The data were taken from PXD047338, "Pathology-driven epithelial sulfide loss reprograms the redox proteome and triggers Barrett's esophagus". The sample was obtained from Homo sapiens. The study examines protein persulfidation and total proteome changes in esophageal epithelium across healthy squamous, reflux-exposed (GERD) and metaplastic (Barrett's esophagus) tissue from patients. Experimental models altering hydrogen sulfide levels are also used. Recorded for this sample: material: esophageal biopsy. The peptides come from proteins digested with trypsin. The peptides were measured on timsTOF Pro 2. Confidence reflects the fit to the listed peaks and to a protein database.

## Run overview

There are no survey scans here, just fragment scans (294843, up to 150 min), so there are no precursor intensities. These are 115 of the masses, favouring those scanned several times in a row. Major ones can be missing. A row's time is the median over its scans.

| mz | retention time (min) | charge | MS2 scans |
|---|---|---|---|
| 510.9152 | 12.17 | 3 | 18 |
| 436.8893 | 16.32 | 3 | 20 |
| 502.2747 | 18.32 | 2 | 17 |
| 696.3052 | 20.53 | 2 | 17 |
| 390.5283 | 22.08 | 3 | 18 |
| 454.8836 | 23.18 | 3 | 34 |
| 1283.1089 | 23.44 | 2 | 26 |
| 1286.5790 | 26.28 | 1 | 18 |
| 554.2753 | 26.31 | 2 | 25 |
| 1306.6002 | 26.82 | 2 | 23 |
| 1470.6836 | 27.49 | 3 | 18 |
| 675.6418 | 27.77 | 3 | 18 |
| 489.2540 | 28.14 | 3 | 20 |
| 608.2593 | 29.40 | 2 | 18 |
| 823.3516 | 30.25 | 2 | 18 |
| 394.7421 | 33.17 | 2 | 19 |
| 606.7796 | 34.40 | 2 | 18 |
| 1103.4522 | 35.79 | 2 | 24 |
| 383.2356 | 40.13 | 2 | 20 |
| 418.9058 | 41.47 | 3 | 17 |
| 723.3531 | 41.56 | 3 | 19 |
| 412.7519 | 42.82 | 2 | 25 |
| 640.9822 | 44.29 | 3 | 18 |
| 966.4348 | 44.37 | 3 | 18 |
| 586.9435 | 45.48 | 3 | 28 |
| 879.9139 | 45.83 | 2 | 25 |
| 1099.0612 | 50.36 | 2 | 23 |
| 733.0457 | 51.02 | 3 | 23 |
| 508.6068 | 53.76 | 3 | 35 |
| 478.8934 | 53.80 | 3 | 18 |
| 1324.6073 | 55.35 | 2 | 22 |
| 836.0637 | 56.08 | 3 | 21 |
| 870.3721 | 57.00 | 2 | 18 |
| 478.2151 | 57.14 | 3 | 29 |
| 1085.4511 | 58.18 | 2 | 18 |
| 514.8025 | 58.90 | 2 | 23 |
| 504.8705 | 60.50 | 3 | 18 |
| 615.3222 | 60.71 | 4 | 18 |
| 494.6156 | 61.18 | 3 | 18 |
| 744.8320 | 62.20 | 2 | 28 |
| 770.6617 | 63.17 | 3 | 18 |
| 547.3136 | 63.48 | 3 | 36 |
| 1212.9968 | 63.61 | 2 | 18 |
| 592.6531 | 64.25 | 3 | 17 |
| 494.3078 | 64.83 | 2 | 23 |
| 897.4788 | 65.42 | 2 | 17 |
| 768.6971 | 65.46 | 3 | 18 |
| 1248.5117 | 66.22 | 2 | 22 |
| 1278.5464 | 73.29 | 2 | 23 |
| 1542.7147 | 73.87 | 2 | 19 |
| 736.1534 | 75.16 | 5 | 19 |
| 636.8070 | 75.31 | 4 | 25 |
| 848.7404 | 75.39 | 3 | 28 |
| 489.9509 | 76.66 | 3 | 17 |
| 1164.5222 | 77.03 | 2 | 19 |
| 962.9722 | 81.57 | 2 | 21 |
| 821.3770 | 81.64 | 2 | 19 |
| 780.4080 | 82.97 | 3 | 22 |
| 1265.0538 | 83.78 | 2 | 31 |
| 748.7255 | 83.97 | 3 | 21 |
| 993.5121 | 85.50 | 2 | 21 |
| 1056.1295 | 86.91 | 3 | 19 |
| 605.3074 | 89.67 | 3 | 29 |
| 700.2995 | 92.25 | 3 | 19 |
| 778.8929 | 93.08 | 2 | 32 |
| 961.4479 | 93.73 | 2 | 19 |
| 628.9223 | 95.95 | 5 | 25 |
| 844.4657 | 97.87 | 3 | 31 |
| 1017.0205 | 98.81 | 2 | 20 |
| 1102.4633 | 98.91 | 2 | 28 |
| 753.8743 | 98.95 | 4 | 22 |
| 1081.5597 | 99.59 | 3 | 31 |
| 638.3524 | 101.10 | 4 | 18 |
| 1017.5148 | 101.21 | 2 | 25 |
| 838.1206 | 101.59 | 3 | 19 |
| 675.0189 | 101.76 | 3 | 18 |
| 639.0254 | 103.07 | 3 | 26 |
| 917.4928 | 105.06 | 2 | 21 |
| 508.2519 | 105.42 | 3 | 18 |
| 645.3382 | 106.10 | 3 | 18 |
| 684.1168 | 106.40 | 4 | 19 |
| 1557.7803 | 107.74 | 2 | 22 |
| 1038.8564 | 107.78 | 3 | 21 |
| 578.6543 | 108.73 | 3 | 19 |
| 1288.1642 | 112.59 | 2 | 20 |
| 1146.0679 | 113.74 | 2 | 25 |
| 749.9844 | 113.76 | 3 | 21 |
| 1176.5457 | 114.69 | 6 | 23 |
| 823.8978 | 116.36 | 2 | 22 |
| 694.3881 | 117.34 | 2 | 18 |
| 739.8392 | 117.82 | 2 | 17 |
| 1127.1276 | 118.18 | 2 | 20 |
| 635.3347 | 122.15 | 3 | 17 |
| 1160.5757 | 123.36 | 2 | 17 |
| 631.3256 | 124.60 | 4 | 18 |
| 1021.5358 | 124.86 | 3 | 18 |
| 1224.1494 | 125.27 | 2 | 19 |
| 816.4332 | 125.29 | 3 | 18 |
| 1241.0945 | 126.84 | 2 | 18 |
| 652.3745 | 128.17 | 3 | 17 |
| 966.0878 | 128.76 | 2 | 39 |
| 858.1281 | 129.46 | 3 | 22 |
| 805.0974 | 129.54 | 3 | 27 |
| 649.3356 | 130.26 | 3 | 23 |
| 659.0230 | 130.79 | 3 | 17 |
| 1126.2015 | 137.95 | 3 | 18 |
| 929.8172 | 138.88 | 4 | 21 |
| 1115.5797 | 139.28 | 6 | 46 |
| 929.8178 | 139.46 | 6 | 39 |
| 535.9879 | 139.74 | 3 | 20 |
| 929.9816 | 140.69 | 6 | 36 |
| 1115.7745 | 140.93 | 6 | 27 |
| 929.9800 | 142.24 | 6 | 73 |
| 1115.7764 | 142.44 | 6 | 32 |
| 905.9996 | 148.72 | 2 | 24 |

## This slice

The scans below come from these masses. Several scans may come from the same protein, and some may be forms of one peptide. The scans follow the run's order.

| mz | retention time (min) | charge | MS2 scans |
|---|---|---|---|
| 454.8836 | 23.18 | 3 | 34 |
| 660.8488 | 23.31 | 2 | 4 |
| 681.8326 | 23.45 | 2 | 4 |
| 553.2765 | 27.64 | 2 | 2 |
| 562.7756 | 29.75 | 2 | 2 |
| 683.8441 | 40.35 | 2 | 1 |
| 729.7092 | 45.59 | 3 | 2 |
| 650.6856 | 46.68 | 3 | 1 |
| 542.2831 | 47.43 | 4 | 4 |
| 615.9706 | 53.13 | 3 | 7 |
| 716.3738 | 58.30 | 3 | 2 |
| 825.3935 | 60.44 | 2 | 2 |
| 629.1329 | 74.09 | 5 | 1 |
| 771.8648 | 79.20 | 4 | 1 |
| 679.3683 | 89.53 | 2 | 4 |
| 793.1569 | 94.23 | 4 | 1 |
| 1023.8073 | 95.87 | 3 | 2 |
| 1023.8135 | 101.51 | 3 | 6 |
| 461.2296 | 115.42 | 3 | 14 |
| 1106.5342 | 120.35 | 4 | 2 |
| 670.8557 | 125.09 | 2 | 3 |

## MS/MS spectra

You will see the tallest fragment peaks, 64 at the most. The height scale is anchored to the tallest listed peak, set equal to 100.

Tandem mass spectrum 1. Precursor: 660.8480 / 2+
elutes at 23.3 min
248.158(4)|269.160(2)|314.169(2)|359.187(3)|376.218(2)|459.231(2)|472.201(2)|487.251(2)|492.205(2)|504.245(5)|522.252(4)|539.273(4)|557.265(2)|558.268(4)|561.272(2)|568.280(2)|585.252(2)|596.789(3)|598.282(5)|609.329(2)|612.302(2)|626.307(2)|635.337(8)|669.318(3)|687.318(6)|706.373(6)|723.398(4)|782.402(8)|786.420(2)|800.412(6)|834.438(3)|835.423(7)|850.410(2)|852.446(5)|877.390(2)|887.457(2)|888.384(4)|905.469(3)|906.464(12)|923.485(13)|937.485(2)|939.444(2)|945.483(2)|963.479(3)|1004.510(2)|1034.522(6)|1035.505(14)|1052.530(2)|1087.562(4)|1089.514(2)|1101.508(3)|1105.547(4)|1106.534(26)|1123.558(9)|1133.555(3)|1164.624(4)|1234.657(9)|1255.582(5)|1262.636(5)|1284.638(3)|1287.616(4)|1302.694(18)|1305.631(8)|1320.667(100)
Putative peptide: no confident match

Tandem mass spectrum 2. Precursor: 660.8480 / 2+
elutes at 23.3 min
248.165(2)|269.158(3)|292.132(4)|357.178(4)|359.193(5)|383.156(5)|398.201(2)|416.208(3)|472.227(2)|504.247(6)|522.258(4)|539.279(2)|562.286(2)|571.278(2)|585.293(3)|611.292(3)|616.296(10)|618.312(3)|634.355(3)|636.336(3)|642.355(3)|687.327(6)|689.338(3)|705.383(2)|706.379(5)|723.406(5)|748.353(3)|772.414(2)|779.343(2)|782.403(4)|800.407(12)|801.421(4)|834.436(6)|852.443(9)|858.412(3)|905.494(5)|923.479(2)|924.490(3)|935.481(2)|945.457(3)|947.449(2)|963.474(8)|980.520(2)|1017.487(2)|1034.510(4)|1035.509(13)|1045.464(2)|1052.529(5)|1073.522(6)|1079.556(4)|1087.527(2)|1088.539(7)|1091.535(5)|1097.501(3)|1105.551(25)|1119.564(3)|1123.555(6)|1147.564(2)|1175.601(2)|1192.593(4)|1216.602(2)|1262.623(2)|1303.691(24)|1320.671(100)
Putative peptide: SKAEAEALYQT[-18.0106]K
ID confidence: possible
Also possible: S[-18.0106]KAEAEALYQTK, unlikely; SKAE[-18.0106]AEALYQTK, unlikely
The doubt is over which residue is modified.
From: Keratin, type II cytoskeletal 4 (KRT4, P19013) (or a close relative), a common contaminant, if the peptide is right
Annotated peaks for the first candidate: 634.36: y5, 705.38: y6 +A, 834.44: y7 +E, 1034.51: y9 +EA, 1105.55: y10 +A, 416.21: b4, 616.30: b6 +AE, 687.33: b7 +A, 800.41: b8 +L, 963.47: b9 +Y, 1091.54: b10 +Q, 504.25: y4-NH3, 1017.49: y9-NH3, 1087.53: y10-H2O, 1088.54: y10-NH3, 1216.60: y11-NH3, 269.16: b3-H2O, 398.20: b4-H2O, 782.40: b8-H2O, 945.46: b9-H2O, 1073.52: b10-H2O, 772.41: a8, 935.48: a9, 1320.67: p

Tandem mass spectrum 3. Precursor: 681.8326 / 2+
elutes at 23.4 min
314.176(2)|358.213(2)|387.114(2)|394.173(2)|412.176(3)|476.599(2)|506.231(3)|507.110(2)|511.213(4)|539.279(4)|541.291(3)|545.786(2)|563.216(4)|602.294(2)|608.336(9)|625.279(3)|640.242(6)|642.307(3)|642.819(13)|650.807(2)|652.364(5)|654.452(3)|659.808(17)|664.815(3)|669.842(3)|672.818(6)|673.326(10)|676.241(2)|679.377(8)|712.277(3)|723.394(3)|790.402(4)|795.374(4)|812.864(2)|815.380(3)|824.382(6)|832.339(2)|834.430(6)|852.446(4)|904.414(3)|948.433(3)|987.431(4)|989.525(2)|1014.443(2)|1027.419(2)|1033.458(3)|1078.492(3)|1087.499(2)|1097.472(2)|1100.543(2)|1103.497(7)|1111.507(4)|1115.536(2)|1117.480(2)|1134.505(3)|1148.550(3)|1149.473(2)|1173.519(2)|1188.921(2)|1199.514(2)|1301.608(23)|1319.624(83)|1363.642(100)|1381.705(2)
Putative peptide: SKAEAEALYQTK with an aluminium ion in place of three protons (+23.958 Da) (unlocalised)
ID confidence: possible
From: Keratin, type II cytoskeletal 4 (KRT4, P19013) (or a close relative), a common contaminant, if the peptide is right
Annotated peaks: 539.28: y4, 652.36: y5 +L, 723.39: y6 +A, 852.45: y7 +E, 511.21: b5, 640.24: b6 +E, 824.38: b8 +AL, 987.43: b9 +Y, 358.21: y3-H2O, 834.43: y7-H2O, 1097.47: b10-H2O, 1199.51: b11-NH3, 672.82: p-H2O^2+, 673.33: p-NH3^2+

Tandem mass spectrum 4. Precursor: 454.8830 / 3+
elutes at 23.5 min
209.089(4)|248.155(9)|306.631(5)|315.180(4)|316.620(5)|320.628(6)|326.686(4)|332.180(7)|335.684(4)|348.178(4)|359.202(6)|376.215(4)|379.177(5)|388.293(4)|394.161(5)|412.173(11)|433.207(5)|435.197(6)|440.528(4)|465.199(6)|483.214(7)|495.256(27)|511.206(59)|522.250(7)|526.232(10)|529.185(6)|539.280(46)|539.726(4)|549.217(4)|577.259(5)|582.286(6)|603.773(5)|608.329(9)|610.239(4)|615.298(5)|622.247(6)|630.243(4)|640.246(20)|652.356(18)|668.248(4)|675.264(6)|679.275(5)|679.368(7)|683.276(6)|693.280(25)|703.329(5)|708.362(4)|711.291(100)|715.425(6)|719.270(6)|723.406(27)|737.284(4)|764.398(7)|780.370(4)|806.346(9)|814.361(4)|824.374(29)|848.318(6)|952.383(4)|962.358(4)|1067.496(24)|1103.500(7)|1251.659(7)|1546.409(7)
Putative peptide: no peptide assigned

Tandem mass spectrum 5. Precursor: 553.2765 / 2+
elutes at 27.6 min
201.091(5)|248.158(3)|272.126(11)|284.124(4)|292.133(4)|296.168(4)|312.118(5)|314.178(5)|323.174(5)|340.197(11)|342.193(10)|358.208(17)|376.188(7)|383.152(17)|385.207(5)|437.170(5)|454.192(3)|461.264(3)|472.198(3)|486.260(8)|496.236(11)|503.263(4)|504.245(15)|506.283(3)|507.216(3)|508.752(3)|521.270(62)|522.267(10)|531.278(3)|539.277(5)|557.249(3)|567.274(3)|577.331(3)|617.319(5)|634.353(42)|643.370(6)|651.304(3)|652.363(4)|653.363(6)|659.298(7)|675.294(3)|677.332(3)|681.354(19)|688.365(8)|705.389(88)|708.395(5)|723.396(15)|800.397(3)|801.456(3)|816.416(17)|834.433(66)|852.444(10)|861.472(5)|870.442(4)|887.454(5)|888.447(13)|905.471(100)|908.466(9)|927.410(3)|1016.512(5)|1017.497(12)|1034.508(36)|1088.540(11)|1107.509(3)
Putative peptide: AEAEALYQT[-18.0106]K
ID confidence: likely
From: Keratin, type II cytoskeletal 4 (KRT4, P19013) (or a close relative), a common contaminant, if the peptide is right
Annotated peaks: 358.21: y3 +QT[-18.0106]K, 521.27: y4 +Y, 634.35: y5 +L, 705.39: y6 +A, 834.43: y7 +E, 905.47: y8 +A, 1034.51: y9 +E, 272.13: b3 +AEA, 472.20: b5 +EA, 340.20: y3-H2O, 503.26: y4-H2O, 504.25: y4-NH3, 617.32: y5-NH3, 688.37: y6-NH3, 816.42: y7-H2O, 887.45: y8-H2O, 888.45: y8-NH3, 1016.51: y9-H2O, 1017.50: y9-NH3, 508.75: y9-H2O^2+, 383.15: b4-H2O, 454.19: b5-H2O, 567.27: b6-H2O, 385.21: int(AEAL)

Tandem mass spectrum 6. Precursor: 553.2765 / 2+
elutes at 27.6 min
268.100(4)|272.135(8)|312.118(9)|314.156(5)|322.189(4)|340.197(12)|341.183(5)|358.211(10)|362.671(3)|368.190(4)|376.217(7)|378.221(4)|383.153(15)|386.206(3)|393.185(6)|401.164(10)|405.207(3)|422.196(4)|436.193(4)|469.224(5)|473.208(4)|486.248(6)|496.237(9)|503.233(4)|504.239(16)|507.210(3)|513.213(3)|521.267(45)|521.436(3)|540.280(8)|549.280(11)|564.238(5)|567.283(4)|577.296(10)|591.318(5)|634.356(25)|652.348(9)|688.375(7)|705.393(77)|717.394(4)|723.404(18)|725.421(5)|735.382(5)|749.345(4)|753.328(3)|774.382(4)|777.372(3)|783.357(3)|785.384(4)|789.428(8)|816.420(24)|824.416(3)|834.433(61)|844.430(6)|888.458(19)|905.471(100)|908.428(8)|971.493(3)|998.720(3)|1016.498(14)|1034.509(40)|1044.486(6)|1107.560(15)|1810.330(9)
Putative peptide: AEAEALYQT[-18.0106]K
ID confidence: probable
From: Keratin, type II cytoskeletal 4 (KRT4, P19013) (or a close relative), a common contaminant
Annotated peaks: 358.21: y3 +QT[-18.0106]K, 521.27: y4 +Y, 634.36: y5 +L, 705.39: y6 +A, 834.43: y7 +E, 905.47: y8 +A, 1034.51: y9 +E, 401.16: b4, 340.20: y3-H2O, 341.18: y3-NH3, 504.24: y4-NH3, 688.38: y6-NH3, 816.42: y7-H2O, 888.46: y8-NH3, 1016.50: y9-H2O, 383.15: b4-H2O, 567.28: b6-H2O

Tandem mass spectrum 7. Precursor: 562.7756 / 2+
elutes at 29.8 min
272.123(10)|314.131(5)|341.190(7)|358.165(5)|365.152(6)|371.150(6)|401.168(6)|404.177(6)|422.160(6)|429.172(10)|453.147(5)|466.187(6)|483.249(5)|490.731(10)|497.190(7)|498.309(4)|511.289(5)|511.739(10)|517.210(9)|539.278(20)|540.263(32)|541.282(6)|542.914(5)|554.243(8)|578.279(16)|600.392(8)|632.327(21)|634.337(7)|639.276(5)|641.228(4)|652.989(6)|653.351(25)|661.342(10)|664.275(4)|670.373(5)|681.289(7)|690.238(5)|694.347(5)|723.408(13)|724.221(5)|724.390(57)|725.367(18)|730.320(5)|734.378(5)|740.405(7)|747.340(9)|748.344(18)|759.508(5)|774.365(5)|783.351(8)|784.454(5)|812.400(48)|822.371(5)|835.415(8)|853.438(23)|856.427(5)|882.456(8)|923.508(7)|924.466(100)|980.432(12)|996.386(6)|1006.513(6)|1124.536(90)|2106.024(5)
Relative to scan 6, this peptide measures about 19.00 Da heavier. Recurring here: scan 6's b4. Shifted by that mass: scan 6's y4 to 540.26, y5 to 653.35, y6 to 724.39, y7 to 853.44, y8 to 924.47.
Putative peptide: AEAEALYQ[+0.9840]TK
ID confidence: probable
From: Keratin, type II cytoskeletal 4 (KRT4, P19013) (or a close relative), a common contaminant
Annotated peaks: 540.26: y4, 653.35: y5 +L, 724.39: y6 +A, 853.44: y7 +E, 924.47: y8 +A, 272.12: b3 +AEA, 401.17: b4 +E, 748.34: b7 +ALY, 835.42: y7-H2O

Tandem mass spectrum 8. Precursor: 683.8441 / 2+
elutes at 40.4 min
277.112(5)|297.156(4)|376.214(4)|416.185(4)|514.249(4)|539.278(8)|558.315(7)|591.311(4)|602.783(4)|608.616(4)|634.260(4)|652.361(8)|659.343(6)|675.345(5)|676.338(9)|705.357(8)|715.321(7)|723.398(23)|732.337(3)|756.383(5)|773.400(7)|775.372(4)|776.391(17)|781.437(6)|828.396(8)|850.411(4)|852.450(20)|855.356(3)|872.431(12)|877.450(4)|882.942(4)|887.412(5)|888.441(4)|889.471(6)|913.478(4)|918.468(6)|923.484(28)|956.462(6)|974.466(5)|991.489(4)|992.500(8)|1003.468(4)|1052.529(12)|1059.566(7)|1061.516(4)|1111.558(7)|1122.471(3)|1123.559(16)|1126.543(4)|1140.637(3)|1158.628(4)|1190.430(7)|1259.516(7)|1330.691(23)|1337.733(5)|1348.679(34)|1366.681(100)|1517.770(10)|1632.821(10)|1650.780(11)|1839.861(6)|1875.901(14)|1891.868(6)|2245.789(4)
Putative peptide: SK[+27.9949]AEAEALYQTK
ID confidence: likely
Also possible: [+27.9949]-SKAEAEALYQTK, unlikely; S[+27.9949]KAEAEALYQTK, unlikely
The doubt is over which residue is modified.
From: Keratin, type II cytoskeletal 4 (KRT4, P19013) (or a close relative), a common contaminant
Annotated peaks for the first candidate: 376.21: y3 +QTK, 539.28: y4 +Y, 652.36: y5 +L, 723.40: y6 +A, 852.45: y7 +E, 923.48: y8 +A, 1052.53: y9 +E, 1123.56: y10 +A, 715.32: b7, 828.40: b8 +L, 991.49: b9 +Y, 297.16: b3-H2O, 974.47: b9-NH3, 675.35: p-NH3^2+, 1366.68: p

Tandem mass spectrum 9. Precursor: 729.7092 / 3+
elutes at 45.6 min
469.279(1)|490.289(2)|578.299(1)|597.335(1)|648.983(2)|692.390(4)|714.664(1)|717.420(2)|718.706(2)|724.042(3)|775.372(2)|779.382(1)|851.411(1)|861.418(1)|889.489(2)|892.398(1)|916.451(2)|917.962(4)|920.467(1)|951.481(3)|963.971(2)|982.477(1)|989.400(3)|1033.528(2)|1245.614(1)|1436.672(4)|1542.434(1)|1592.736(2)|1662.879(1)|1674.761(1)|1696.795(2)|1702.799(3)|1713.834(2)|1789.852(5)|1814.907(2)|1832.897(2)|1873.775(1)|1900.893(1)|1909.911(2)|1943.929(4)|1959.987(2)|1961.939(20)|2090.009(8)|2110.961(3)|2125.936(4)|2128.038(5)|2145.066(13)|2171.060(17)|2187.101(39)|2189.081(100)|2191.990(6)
Putative peptide: VQQLQISVDQHGDNLKNTK with a sodium ion in place of a proton (+21.982 Da); the site is not settled
ID confidence: possible
From: Keratin, type II cytoskeletal 4 (KRT4, P19013) (or a close relative), a common contaminant, if the peptide is right
Annotated peaks: 490.29: y4, 717.42: y6 +NL, 889.49: y8 +GD, 916.45: y16^2+, 1959.99: y17 +Q, 469.28: b4, 597.34: b5 +Q, 1033.53: b9, 851.41: y15-NH3^2+, 1814.91: y16-NH3, 724.04: p-NH3^3+, 2187.10: p

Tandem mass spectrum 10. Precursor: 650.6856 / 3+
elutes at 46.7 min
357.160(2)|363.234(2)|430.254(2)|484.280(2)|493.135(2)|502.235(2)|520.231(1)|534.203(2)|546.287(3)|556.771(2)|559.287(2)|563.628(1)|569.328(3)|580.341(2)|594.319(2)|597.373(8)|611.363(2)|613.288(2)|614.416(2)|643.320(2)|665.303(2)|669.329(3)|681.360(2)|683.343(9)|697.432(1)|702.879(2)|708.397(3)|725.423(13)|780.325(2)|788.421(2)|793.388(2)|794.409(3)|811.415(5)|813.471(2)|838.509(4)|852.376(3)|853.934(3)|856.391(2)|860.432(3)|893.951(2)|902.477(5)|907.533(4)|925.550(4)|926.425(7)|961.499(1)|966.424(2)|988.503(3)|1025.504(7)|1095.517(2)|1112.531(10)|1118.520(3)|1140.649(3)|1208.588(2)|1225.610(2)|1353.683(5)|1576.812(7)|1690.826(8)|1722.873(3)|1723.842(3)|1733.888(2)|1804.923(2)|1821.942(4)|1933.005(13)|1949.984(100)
Putative peptide: KVQQLQISVDQHGDNLK
ID confidence: confident
From: Keratin, type II cytoskeletal 4 (KRT4, P19013) (or a close relative), a common contaminant
Annotated peaks: 546.29: y5, 683.34: y6 +H, 811.42: y7 +Q, 926.43: y8 +D, 1025.50: y9 +V, 1112.53: y10 +S, 556.77: y10^2+, 1225.61: y11 +I, 1353.68: y12 +Q, 1722.87: y15 +QQL, 1821.94: y16 +V, 484.28: b4, 597.37: b5 +L, 725.42: b6 +Q, 838.51: b7 +I, 925.55: b8 +S, 702.88: b12^2+, 1576.81: b14 +GD, 1690.83: b15 +N, 902.48: b16^2+ +L, 793.39: y7-H2O, 1095.52: y10-NH3, 1208.59: y11-NH3, 1804.92: y16-NH3, 580.34: b5-NH3, 708.40: b6-NH3, 907.53: b8-H2O, 893.95: b16-NH3^2+, 697.43: a6

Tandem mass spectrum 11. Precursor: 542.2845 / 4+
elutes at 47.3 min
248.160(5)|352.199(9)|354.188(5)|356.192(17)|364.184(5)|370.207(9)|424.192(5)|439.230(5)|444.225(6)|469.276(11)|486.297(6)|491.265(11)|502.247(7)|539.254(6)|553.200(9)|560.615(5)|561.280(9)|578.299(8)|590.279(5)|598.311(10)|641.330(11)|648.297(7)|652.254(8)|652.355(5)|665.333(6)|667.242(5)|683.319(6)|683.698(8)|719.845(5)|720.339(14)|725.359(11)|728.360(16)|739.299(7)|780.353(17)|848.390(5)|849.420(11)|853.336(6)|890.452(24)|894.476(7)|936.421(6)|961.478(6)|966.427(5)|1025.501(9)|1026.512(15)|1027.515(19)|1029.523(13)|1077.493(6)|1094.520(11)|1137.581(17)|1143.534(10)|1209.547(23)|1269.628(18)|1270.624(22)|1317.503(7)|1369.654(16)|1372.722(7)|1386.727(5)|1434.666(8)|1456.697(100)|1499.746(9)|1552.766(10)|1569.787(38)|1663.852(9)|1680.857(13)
Putative peptide: VQQLQISVDQHGDNLKN[+0.9840]TK
ID confidence: possible
Also possible: VQQLQISVDQHGDN[+0.9840]LKNTK, possible
The doubt is over which residue is modified.
From: Keratin, type II cytoskeletal 4 (KRT4, P19013) (or a close relative), a common contaminant
Annotated peaks for the first candidate: 248.16: y2 +TK, 890.45: y8, 1027.52: y9 +H, 1369.65: y12 +VDQ, 1456.70: y13 +S, 1569.79: y14 +I, 849.42: y15^2+ +Q, 356.19: b3 +VQQ, 469.28: b4 +L, 719.85: y13-H2O^2+, 720.34: y13-NH3^2+, 1552.77: y14-NH3, 961.48: y17-NH3^2+, 1025.50: y18-NH3^2+, 370.21: int(QQL)

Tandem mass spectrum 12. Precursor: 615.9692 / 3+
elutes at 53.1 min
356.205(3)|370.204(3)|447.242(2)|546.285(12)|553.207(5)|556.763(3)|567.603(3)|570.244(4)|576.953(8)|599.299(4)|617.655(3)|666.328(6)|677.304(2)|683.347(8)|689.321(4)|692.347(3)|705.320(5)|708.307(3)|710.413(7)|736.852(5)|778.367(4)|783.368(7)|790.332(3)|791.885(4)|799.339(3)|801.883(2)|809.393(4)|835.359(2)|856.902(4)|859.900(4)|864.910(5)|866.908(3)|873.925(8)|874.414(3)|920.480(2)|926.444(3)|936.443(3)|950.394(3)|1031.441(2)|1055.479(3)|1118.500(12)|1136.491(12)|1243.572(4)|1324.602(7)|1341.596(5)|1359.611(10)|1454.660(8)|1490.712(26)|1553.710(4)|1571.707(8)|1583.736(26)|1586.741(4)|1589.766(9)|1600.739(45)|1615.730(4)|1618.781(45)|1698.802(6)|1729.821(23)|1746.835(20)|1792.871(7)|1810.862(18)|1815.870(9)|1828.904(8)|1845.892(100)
Putative peptide: VQQLQISVDQHGDNLK plus an aluminium ion in place of three protons (+23.958 Da), site not determined
ID confidence: probable
From: Keratin, type II cytoskeletal 4 (KRT4, P19013) (or a close relative), a common contaminant
Annotated peaks: 570.24: y5, 835.36: y7 +QH, 950.39: y8 +D, 1136.49: y10 +SV, 689.32: y12^2+ +QI, 1490.71: y13 +L, 1618.78: y14 +Q, 1746.84: y15 +Q, 873.93: y15^2+, 710.41: b6, 736.85: b13^2+, 1586.74: b14 +N, 1031.44: y9-H2O, 1118.50: y10-H2O, 1359.61: y12-H2O, 1600.74: y14-H2O, 1729.82: y15-NH3, 864.91: y15-H2O^2+, 1454.66: b13-H2O, 1845.89: p

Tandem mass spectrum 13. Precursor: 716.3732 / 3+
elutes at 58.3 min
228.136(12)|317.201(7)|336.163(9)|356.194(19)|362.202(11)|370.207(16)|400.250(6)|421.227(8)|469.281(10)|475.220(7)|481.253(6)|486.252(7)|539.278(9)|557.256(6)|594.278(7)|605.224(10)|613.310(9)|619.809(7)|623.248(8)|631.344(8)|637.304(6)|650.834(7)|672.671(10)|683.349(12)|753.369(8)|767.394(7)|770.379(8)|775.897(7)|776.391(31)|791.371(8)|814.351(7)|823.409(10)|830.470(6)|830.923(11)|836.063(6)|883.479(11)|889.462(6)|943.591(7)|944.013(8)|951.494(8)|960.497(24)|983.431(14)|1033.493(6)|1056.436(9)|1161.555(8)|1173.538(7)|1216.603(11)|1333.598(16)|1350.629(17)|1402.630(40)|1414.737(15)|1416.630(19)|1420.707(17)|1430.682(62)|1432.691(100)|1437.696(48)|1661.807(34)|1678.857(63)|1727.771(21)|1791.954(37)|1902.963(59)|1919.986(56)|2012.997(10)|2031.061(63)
Putative peptide: VQQLQISVD[-18.0106]QHGDNLKNTK
ID confidence: unlikely
Also possible: VQQLQIS[-18.0106]VDQHGDNLKNTK, unlikely
The doubt is over which residue is modified.
From: Keratin, type II cytoskeletal 4 (KRT4, P19013) (or a close relative), a common contaminant, if the peptide is right
Annotated peaks for the first candidate: 362.20: y3 +NTK, 889.46: y8, 1437.70: y13, 775.90: y14^2+ +I, 1678.86: y15 +Q, 1791.95: y16 +L, 1919.99: y17 +Q, 960.50: y17^2+, 683.35: y18^3+ +Q, 228.14: b2 +VQ, 356.19: b3 +Q, 469.28: b4 +L, 1430.68: b13, 1420.71: y13-NH3, 767.39: y14-NH3^2+, 1661.81: y15-NH3, 830.92: y15-H2O^2+, 1902.96: y17-NH3, 951.49: y17-H2O^2+, 2031.06: y18-NH3, 370.21: int(QQL)

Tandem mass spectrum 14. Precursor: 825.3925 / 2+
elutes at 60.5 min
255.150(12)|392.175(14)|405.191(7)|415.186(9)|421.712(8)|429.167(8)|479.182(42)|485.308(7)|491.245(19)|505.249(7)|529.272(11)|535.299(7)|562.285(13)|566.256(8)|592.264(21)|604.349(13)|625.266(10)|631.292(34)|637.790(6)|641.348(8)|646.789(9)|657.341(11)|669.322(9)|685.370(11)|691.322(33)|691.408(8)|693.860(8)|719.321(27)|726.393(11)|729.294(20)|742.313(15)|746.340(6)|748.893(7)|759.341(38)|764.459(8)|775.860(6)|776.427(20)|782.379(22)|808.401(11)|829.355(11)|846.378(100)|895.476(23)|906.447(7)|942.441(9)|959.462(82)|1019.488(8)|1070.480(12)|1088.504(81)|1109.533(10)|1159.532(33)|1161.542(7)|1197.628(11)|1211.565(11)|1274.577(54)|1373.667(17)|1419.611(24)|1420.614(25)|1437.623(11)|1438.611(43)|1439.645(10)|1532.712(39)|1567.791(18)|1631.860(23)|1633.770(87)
Putative peptide: VLYDAELSQM[+15.9949]QTHV
ID confidence: confident
From: Keratin, type II cytoskeletal 4 (KRT4, P19013) (or a close relative), a common contaminant
Annotated peaks: 255.15: y2 +HV, 631.29: y5 +M[+15.9949]QT, 759.34: y6 +Q, 846.38: y7 +S, 959.46: y8 +L, 1088.50: y9 +E, 1159.53: y10 +A, 1274.58: y11 +D, 637.79: y11^2+, 1437.62: y12 +Y, 719.32: y12^2+, 775.86: y13^2+ +L, 491.25: b4, 562.29: b5 +A, 691.32: b6 +E, 1019.49: b9 +LSQ, 1532.71: b13, 742.31: y6-NH3, 782.38: y7-CH4SO, 829.36: y7-NH3, 415.19: y7-NH3^2+, 942.44: y8-NH3, 1070.48: y9-H2O, 1419.61: y12-H2O, 1420.61: y12-NH3

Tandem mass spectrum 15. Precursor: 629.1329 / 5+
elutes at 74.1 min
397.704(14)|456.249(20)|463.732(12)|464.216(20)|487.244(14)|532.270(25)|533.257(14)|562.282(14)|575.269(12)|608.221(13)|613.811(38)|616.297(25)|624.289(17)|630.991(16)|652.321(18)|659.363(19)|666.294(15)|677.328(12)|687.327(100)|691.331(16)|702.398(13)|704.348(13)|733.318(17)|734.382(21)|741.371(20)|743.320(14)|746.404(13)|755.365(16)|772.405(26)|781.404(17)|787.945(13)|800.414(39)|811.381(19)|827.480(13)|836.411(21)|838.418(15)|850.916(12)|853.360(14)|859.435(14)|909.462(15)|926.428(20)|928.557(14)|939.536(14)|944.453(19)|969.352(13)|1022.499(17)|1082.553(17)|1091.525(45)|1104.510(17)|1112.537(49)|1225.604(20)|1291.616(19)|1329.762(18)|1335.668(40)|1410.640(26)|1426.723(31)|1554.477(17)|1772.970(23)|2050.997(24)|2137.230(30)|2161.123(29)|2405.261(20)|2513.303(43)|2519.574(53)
Relative to scan 10, the neutral mass is about 1191.59 Da heavier. Shared peaks include that scan's y8, y10 and y11.
Putative peptide: SKAEAEALYQTKVQQLQISVDQHGDNLK
ID confidence: probable
From: Keratin, type II cytoskeletal 4 (KRT4, P19013) (or a close relative), a common contaminant
Annotated peaks: 926.43: y8, 1112.54: y10 +SV, 1225.60: y11 +I, 677.33: y12^2+ +Q, 532.27: y14^3+ +QL, 781.40: y20^3+, 909.46: y24^3+, 487.24: b5, 616.30: b6 +E, 687.33: b7 +A, 800.41: b8 +L, 1091.53: b10 +YQ, 838.42: b15^2+, 1335.67: y12-H2O, 2161.12: y19-H2O, 652.32: b12-NH3^2+

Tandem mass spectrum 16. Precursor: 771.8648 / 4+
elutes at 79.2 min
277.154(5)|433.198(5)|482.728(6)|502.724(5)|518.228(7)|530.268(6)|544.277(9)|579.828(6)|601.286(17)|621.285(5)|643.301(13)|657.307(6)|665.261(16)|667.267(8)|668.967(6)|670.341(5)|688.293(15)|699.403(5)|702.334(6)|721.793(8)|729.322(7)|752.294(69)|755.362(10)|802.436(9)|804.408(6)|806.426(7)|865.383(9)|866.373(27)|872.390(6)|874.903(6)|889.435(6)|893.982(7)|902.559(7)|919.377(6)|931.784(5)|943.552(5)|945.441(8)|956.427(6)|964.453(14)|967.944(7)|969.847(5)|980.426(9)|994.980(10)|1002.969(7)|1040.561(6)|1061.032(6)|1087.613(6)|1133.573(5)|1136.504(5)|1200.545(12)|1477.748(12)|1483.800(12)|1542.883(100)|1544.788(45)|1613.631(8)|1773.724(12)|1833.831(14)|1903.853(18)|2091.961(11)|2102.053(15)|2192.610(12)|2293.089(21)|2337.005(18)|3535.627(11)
Putative peptide: VLYDAELSQM[+15.9949]QTHVSDTSVVLSM[+15.9949]DNNR
ID confidence: probable
From: Keratin, type II cytoskeletal 4 (KRT4, P19013) (or a close relative), a common contaminant
Annotated peaks: 518.23: y4, 665.26: y5 +M[+15.9949], 752.29: y6 +S, 865.38: y7 +L, 433.20: y7^2+, 964.45: y8 +V, 482.73: y8^2+, 804.41: b7, 1833.83: b16, 967.94: b17^2+ +T, 544.28: b5-H2O

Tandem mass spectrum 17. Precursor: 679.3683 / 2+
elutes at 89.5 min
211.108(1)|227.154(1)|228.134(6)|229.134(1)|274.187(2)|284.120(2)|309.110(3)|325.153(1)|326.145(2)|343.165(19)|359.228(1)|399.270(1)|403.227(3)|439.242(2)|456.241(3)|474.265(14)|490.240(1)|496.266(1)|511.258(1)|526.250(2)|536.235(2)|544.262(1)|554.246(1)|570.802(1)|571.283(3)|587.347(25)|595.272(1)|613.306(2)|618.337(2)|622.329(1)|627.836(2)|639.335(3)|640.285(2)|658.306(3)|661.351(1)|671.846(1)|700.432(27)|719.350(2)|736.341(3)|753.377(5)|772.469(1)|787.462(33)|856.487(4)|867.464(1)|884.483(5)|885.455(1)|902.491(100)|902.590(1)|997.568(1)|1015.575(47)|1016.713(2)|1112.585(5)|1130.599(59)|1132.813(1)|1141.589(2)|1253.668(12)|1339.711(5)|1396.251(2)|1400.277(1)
Putative peptide: NLDLDSIIAEVR
ID confidence: confident
From: Keratin, type II cytoskeletal 4 (KRT4, P19013) (or a close relative), a common contaminant
Annotated peaks: 274.19: y2 +VR, 403.23: y3 +E, 474.27: y4 +A, 587.35: y5 +I, 700.43: y6 +I, 787.46: y7 +S, 902.49: y8 +D, 1015.58: y9 +L, 1130.60: y10 +D, 228.13: b2 +NL, 343.17: b3 +D, 456.24: b4 +L, 658.31: b6 +DS, 884.48: b8 +II, 885.46: y8-NH3, 997.57: y9-H2O, 1112.59: y10-H2O, 211.11: b2-NH3, 325.15: b3-H2O, 554.25: b5-NH3, 640.29: b6-H2O, 753.38: b7-H2O

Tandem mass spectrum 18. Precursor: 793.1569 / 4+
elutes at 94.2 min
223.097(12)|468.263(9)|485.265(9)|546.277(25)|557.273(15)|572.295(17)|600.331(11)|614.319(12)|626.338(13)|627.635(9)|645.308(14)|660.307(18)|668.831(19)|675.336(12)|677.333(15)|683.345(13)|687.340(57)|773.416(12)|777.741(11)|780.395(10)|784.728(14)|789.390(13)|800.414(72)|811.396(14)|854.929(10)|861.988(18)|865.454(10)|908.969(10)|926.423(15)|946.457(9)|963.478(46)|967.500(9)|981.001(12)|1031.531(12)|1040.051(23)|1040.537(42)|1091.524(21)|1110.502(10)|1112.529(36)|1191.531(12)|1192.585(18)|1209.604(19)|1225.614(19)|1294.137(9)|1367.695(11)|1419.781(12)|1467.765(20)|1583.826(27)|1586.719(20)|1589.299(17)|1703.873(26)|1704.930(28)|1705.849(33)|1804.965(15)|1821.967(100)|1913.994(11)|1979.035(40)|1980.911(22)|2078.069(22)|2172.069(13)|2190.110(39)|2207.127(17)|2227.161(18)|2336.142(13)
Putative peptide: SKAEAEALYQTK[+27.9949]VQQLQISVDQHGDNLK
ID confidence: possible
From: Keratin, type II cytoskeletal 4 (KRT4, P19013) (or a close relative), a common contaminant, if the peptide is right
Annotated peaks: 683.35: y6, 811.40: y7 +Q, 926.42: y8 +D, 1112.53: y10 +SV, 1225.61: y11 +I, 677.33: y12^2+ +Q, 1821.97: y16, 1040.05: y18^2+ +TK[+27.9949], 2207.13: y19 +Q, 687.34: b7, 800.41: b8 +L, 963.48: b9 +Y, 1091.52: b10 +Q, 546.28: b10^2+, 1192.59: b11 +T, 1703.87: b15, 908.97: b16^2+ +L, 668.83: y12-NH3^2+, 789.39: y14-NH3^2+, 1705.85: y15-NH3, 981.00: y17-NH3^2+, 1031.53: y18-NH3^2+, 2190.11: y19-NH3, 946.46: b9-NH3, 2227.16: b20-NH3

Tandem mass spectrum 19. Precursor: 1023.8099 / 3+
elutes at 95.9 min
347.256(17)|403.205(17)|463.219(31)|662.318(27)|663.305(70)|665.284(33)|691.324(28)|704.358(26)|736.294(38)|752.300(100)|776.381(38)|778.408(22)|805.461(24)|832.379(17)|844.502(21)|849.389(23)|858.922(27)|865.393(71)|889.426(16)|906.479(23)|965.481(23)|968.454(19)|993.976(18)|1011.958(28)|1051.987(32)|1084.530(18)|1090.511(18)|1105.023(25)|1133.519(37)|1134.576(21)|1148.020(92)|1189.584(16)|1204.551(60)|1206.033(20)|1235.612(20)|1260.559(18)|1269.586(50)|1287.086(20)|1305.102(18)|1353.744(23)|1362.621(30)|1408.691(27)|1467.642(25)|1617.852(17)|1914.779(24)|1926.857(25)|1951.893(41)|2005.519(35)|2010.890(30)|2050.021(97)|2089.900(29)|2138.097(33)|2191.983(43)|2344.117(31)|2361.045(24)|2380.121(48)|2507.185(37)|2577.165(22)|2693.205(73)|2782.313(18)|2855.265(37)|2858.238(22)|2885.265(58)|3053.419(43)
Putative peptide: VLYDAELSQM[+15.9949]Q[+0.9840]THVSDTSVVLSMDNNR
ID confidence: unlikely
Also possible: VLYDAELSQ[+0.9840]M[+15.9949]QTHVSDTSVVLSMDNNR, unlikely; VLYDAELSQ[+0.9840]MQTHVSDTSVVLSM[+15.9949]DNNR, unlikely
The doubt is over which residue is modified.
From: Keratin, type II cytoskeletal 4 (KRT4, P19013) (or a close relative), a common contaminant, if the peptide is right
Annotated peaks for the first candidate: 403.21: y3 +NNR, 736.29: y6 +SMD, 849.39: y7 +L, 1134.58: y10 +SVV, 1235.61: y11 +T, 1133.52: y20^2+, 691.32: b6, 968.45: b17^2+, 1011.96: b18^2+ +S, 832.38: y7-NH3, 2361.05: y21-H2O

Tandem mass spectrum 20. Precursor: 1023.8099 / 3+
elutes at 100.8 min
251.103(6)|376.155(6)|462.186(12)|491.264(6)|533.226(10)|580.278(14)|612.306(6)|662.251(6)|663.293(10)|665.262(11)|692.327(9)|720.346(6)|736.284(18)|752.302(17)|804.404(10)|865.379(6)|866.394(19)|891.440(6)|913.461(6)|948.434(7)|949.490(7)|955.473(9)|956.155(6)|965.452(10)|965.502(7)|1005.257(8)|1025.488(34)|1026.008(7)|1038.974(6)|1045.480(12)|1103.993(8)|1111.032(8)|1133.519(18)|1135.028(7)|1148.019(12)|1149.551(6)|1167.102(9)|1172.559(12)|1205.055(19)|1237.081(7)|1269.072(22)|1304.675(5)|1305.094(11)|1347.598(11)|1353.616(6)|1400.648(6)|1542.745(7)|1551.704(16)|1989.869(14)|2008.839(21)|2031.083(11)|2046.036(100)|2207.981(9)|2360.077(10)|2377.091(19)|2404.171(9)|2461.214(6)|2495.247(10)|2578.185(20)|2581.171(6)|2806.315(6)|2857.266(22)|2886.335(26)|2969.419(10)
Putative peptide: VLYDAELSQMQ[+0.9840]THVSDTSVVLSM[+15.9949]DNNR
ID confidence: possible
Also possible: VLYDAELSQ[+0.9840]MQTHVSDTSVVLSM[+15.9949]DNNR, unlikely; VLYDAELSQMQTHVSDTSVVLSM[+15.9949]DNNR via the M+1 peak, unlikely
From: Keratin, type II cytoskeletal 4 (KRT4, P19013) (or a close relative), a common contaminant, if the peptide is right
Annotated peaks for the first candidate: 665.26: y5, 752.30: y6 +S, 865.38: y7 +L, 1133.52: y20^2+, 1347.60: y24^2+, 2857.27: y25 +Y, 804.40: b7, 891.44: b8 +S, 251.10: y4-NH3^2+, 1989.87: b18-NH3

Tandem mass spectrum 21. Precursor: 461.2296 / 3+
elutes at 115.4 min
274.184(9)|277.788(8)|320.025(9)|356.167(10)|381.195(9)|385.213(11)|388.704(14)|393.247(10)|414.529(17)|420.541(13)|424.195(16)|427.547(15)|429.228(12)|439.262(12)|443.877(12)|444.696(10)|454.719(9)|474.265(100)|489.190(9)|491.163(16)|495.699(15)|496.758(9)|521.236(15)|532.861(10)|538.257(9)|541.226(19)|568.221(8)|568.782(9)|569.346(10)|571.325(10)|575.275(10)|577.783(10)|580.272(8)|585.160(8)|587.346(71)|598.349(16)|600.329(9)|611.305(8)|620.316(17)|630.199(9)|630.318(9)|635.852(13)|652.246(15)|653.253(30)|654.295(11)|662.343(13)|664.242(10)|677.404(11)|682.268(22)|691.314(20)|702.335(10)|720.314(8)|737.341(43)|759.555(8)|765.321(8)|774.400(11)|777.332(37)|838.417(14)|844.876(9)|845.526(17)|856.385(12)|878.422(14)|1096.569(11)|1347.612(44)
Putative peptide: NLDLDSIIAEVR + an aluminium ion in place of three protons (+23.958 Da) (site open)
ID confidence: possible
From: Keratin, type II cytoskeletal 4 (KRT4, P19013) (or a close relative), a common contaminant, if the peptide is right
Annotated peaks: 274.18: y2 +VR, 474.27: y4 +AE, 587.35: y5 +I, 577.78: y10^2+, 682.27: b6, 385.21: y3-H2O, 569.35: y5-H2O, 454.72: y8-H2O^2+, 568.78: y10-H2O^2+, 664.24: b6-H2O, 777.33: b7-H2O

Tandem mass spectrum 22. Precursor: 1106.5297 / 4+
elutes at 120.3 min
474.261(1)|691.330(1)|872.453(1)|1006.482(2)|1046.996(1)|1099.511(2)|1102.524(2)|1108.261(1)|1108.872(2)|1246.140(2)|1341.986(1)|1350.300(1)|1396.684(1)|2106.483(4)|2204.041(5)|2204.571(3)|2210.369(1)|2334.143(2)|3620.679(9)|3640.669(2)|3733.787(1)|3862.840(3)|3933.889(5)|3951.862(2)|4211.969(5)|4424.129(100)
Putative peptide: VLYDAELSQM[+15.9949]QTHVSDTSVVLSM[+15.9949]DNNRNLDLDSIIAEVR
ID confidence: possible
From: Keratin, type II cytoskeletal 4 (KRT4, P19013) (or a close relative), a common contaminant, if the peptide is right
Annotated peaks: 474.26: y4, 1396.68: y25^2+, 691.33: b6

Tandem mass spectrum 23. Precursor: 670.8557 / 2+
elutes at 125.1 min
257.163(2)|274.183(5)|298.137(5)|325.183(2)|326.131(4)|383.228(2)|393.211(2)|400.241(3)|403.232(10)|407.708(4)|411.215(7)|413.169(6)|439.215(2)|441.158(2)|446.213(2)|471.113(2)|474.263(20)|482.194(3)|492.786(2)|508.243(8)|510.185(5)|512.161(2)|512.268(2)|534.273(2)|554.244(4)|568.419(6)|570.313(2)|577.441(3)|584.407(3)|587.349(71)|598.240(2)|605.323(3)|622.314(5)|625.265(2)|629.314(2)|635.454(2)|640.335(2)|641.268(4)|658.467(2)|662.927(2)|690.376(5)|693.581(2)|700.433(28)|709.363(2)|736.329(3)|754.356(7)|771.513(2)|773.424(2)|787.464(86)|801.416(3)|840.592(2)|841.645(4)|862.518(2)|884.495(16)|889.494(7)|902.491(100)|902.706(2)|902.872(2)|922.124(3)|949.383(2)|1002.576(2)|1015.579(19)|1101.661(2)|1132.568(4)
Compared with scan 17, this peptide measures about 17.03 Da lighter. Recurring here: that scan's y2, y3, y4, y5, y6, y7, y8 and y9. Shifted by that mass: scan 17's b3 to 326.13, b4 to 439.22, b6 to 641.27.
Putative peptide: N[-17.0265]LDLDSIIAEVR
ID confidence: likely
From: Keratin, type II cytoskeletal 4 (KRT4, P19013) (or a close relative), a common contaminant, if the peptide is right
Annotated peaks: 274.18: y2 +VR, 403.23: y3 +E, 474.26: y4 +A, 587.35: y5 +I, 700.43: y6 +I, 787.46: y7 +S, 902.49: y8 +D, 1015.58: y9 +L, 326.13: b3 +N[-17.0265]LD, 439.22: b4 +L, 554.24: b5 +D, 641.27: b6 +S, 754.36: b7 +I, 257.16: y2-NH3, 884.50: y8-H2O, 298.14: a3

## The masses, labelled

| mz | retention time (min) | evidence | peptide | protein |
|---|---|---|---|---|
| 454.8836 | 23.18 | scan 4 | unlabelled | - |
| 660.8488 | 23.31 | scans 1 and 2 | SKAEAEALYQT[-18.0106]K (uncertain) | KRT4 (or a close relative), a contaminant, if the peptide is right |
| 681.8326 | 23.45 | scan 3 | SKAEAEALYQTK with an aluminium ion in place of three protons (+23.958 Da); the site is not settled (only a guess) | KRT4 (or a close relative), a contaminant, if the peptide is right |
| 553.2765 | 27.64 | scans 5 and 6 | AEAEALYQT[-18.0106]K | KRT4 (or a close relative), a contaminant |
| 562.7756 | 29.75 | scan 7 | AEAEALYQ[+0.9840]TK | KRT4 (or a close relative), a contaminant |
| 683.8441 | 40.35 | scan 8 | SK[+27.9949]AEAEALYQTK (site uncertain) | KRT4 (or a close relative), a contaminant |
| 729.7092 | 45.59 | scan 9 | VQQLQISVDQHGDNLKNTK, carrying a sodium ion in place of a proton (+21.982 Da) at an undetermined site (only a guess) | KRT4 (or a close relative), a contaminant, if the peptide is right |
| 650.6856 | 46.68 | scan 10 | KVQQLQISVDQHGDNLK | KRT4 (or a close relative), a contaminant |
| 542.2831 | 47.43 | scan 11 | VQQLQISVDQHGDNLKN[+0.9840]TK (site uncertain) | KRT4 (or a close relative), a contaminant |
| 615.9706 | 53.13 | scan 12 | VQQLQISVDQHGDNLK with an aluminium ion in place of three protons (+23.958 Da) (unlocalised) | KRT4 (or a close relative), a contaminant |
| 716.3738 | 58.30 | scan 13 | VQQLQISVD[-18.0106]QHGDNLKNTK (only a guess) | KRT4 (or a close relative), a contaminant, if the peptide is right |
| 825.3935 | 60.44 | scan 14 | VLYDAELSQM[+15.9949]QTHV | KRT4 (or a close relative), a contaminant |
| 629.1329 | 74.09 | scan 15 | SKAEAEALYQTKVQQLQISVDQHGDNLK | KRT4 (or a close relative), a contaminant |
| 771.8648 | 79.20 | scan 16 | VLYDAELSQM[+15.9949]QTHVSDTSVVLSM[+15.9949]DNNR | KRT4 (or a close relative), a contaminant |
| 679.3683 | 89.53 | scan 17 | NLDLDSIIAEVR | KRT4 (or a close relative), a contaminant |
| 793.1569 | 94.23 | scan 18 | SKAEAEALYQTK[+27.9949]VQQLQISVDQHGDNLK (only a guess) | KRT4 (or a close relative), a contaminant, if the peptide is right |
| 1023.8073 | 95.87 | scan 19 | VLYDAELSQM[+15.9949]Q[+0.9840]THVSDTSVVLSMDNNR (only a guess) | KRT4 (or a close relative), a contaminant, if the peptide is right |
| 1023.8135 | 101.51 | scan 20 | VLYDAELSQMQ[+0.9840]THVSDTSVVLSM[+15.9949]DNNR (only a guess) | KRT4 (or a close relative), a contaminant, if the peptide is right |
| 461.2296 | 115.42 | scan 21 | NLDLDSIIAEVR with an aluminium ion in place of three protons (+23.958 Da) (unlocalised) (only a guess) | KRT4 (or a close relative), a contaminant, if the peptide is right |
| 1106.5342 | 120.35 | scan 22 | VLYDAELSQM[+15.9949]QTHVSDTSVVLSM[+15.9949]DNNRNLDLDSIIAEVR (uncertain) | KRT4 (or a close relative), a contaminant, if the peptide is right |
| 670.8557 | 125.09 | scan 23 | N[-17.0265]LDLDSIIAEVR (uncertain) | KRT4 (or a close relative), a contaminant, if the peptide is right |

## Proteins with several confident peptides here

- Scans 6, 7, 8, 10, 11, 12, 14, 15, 16 and 17: 9 peptides of Keratin, type II cytoskeletal 4 (KRT4, P19013), a common contaminant. These scans cover residues 274-312 and 322-352 of its 520 residues. 3 of the peptides could also come from a close relative. Scans 2, 3, 5, 9, 13, 18, 19, 20, 21, 22 and 23 may belong here too.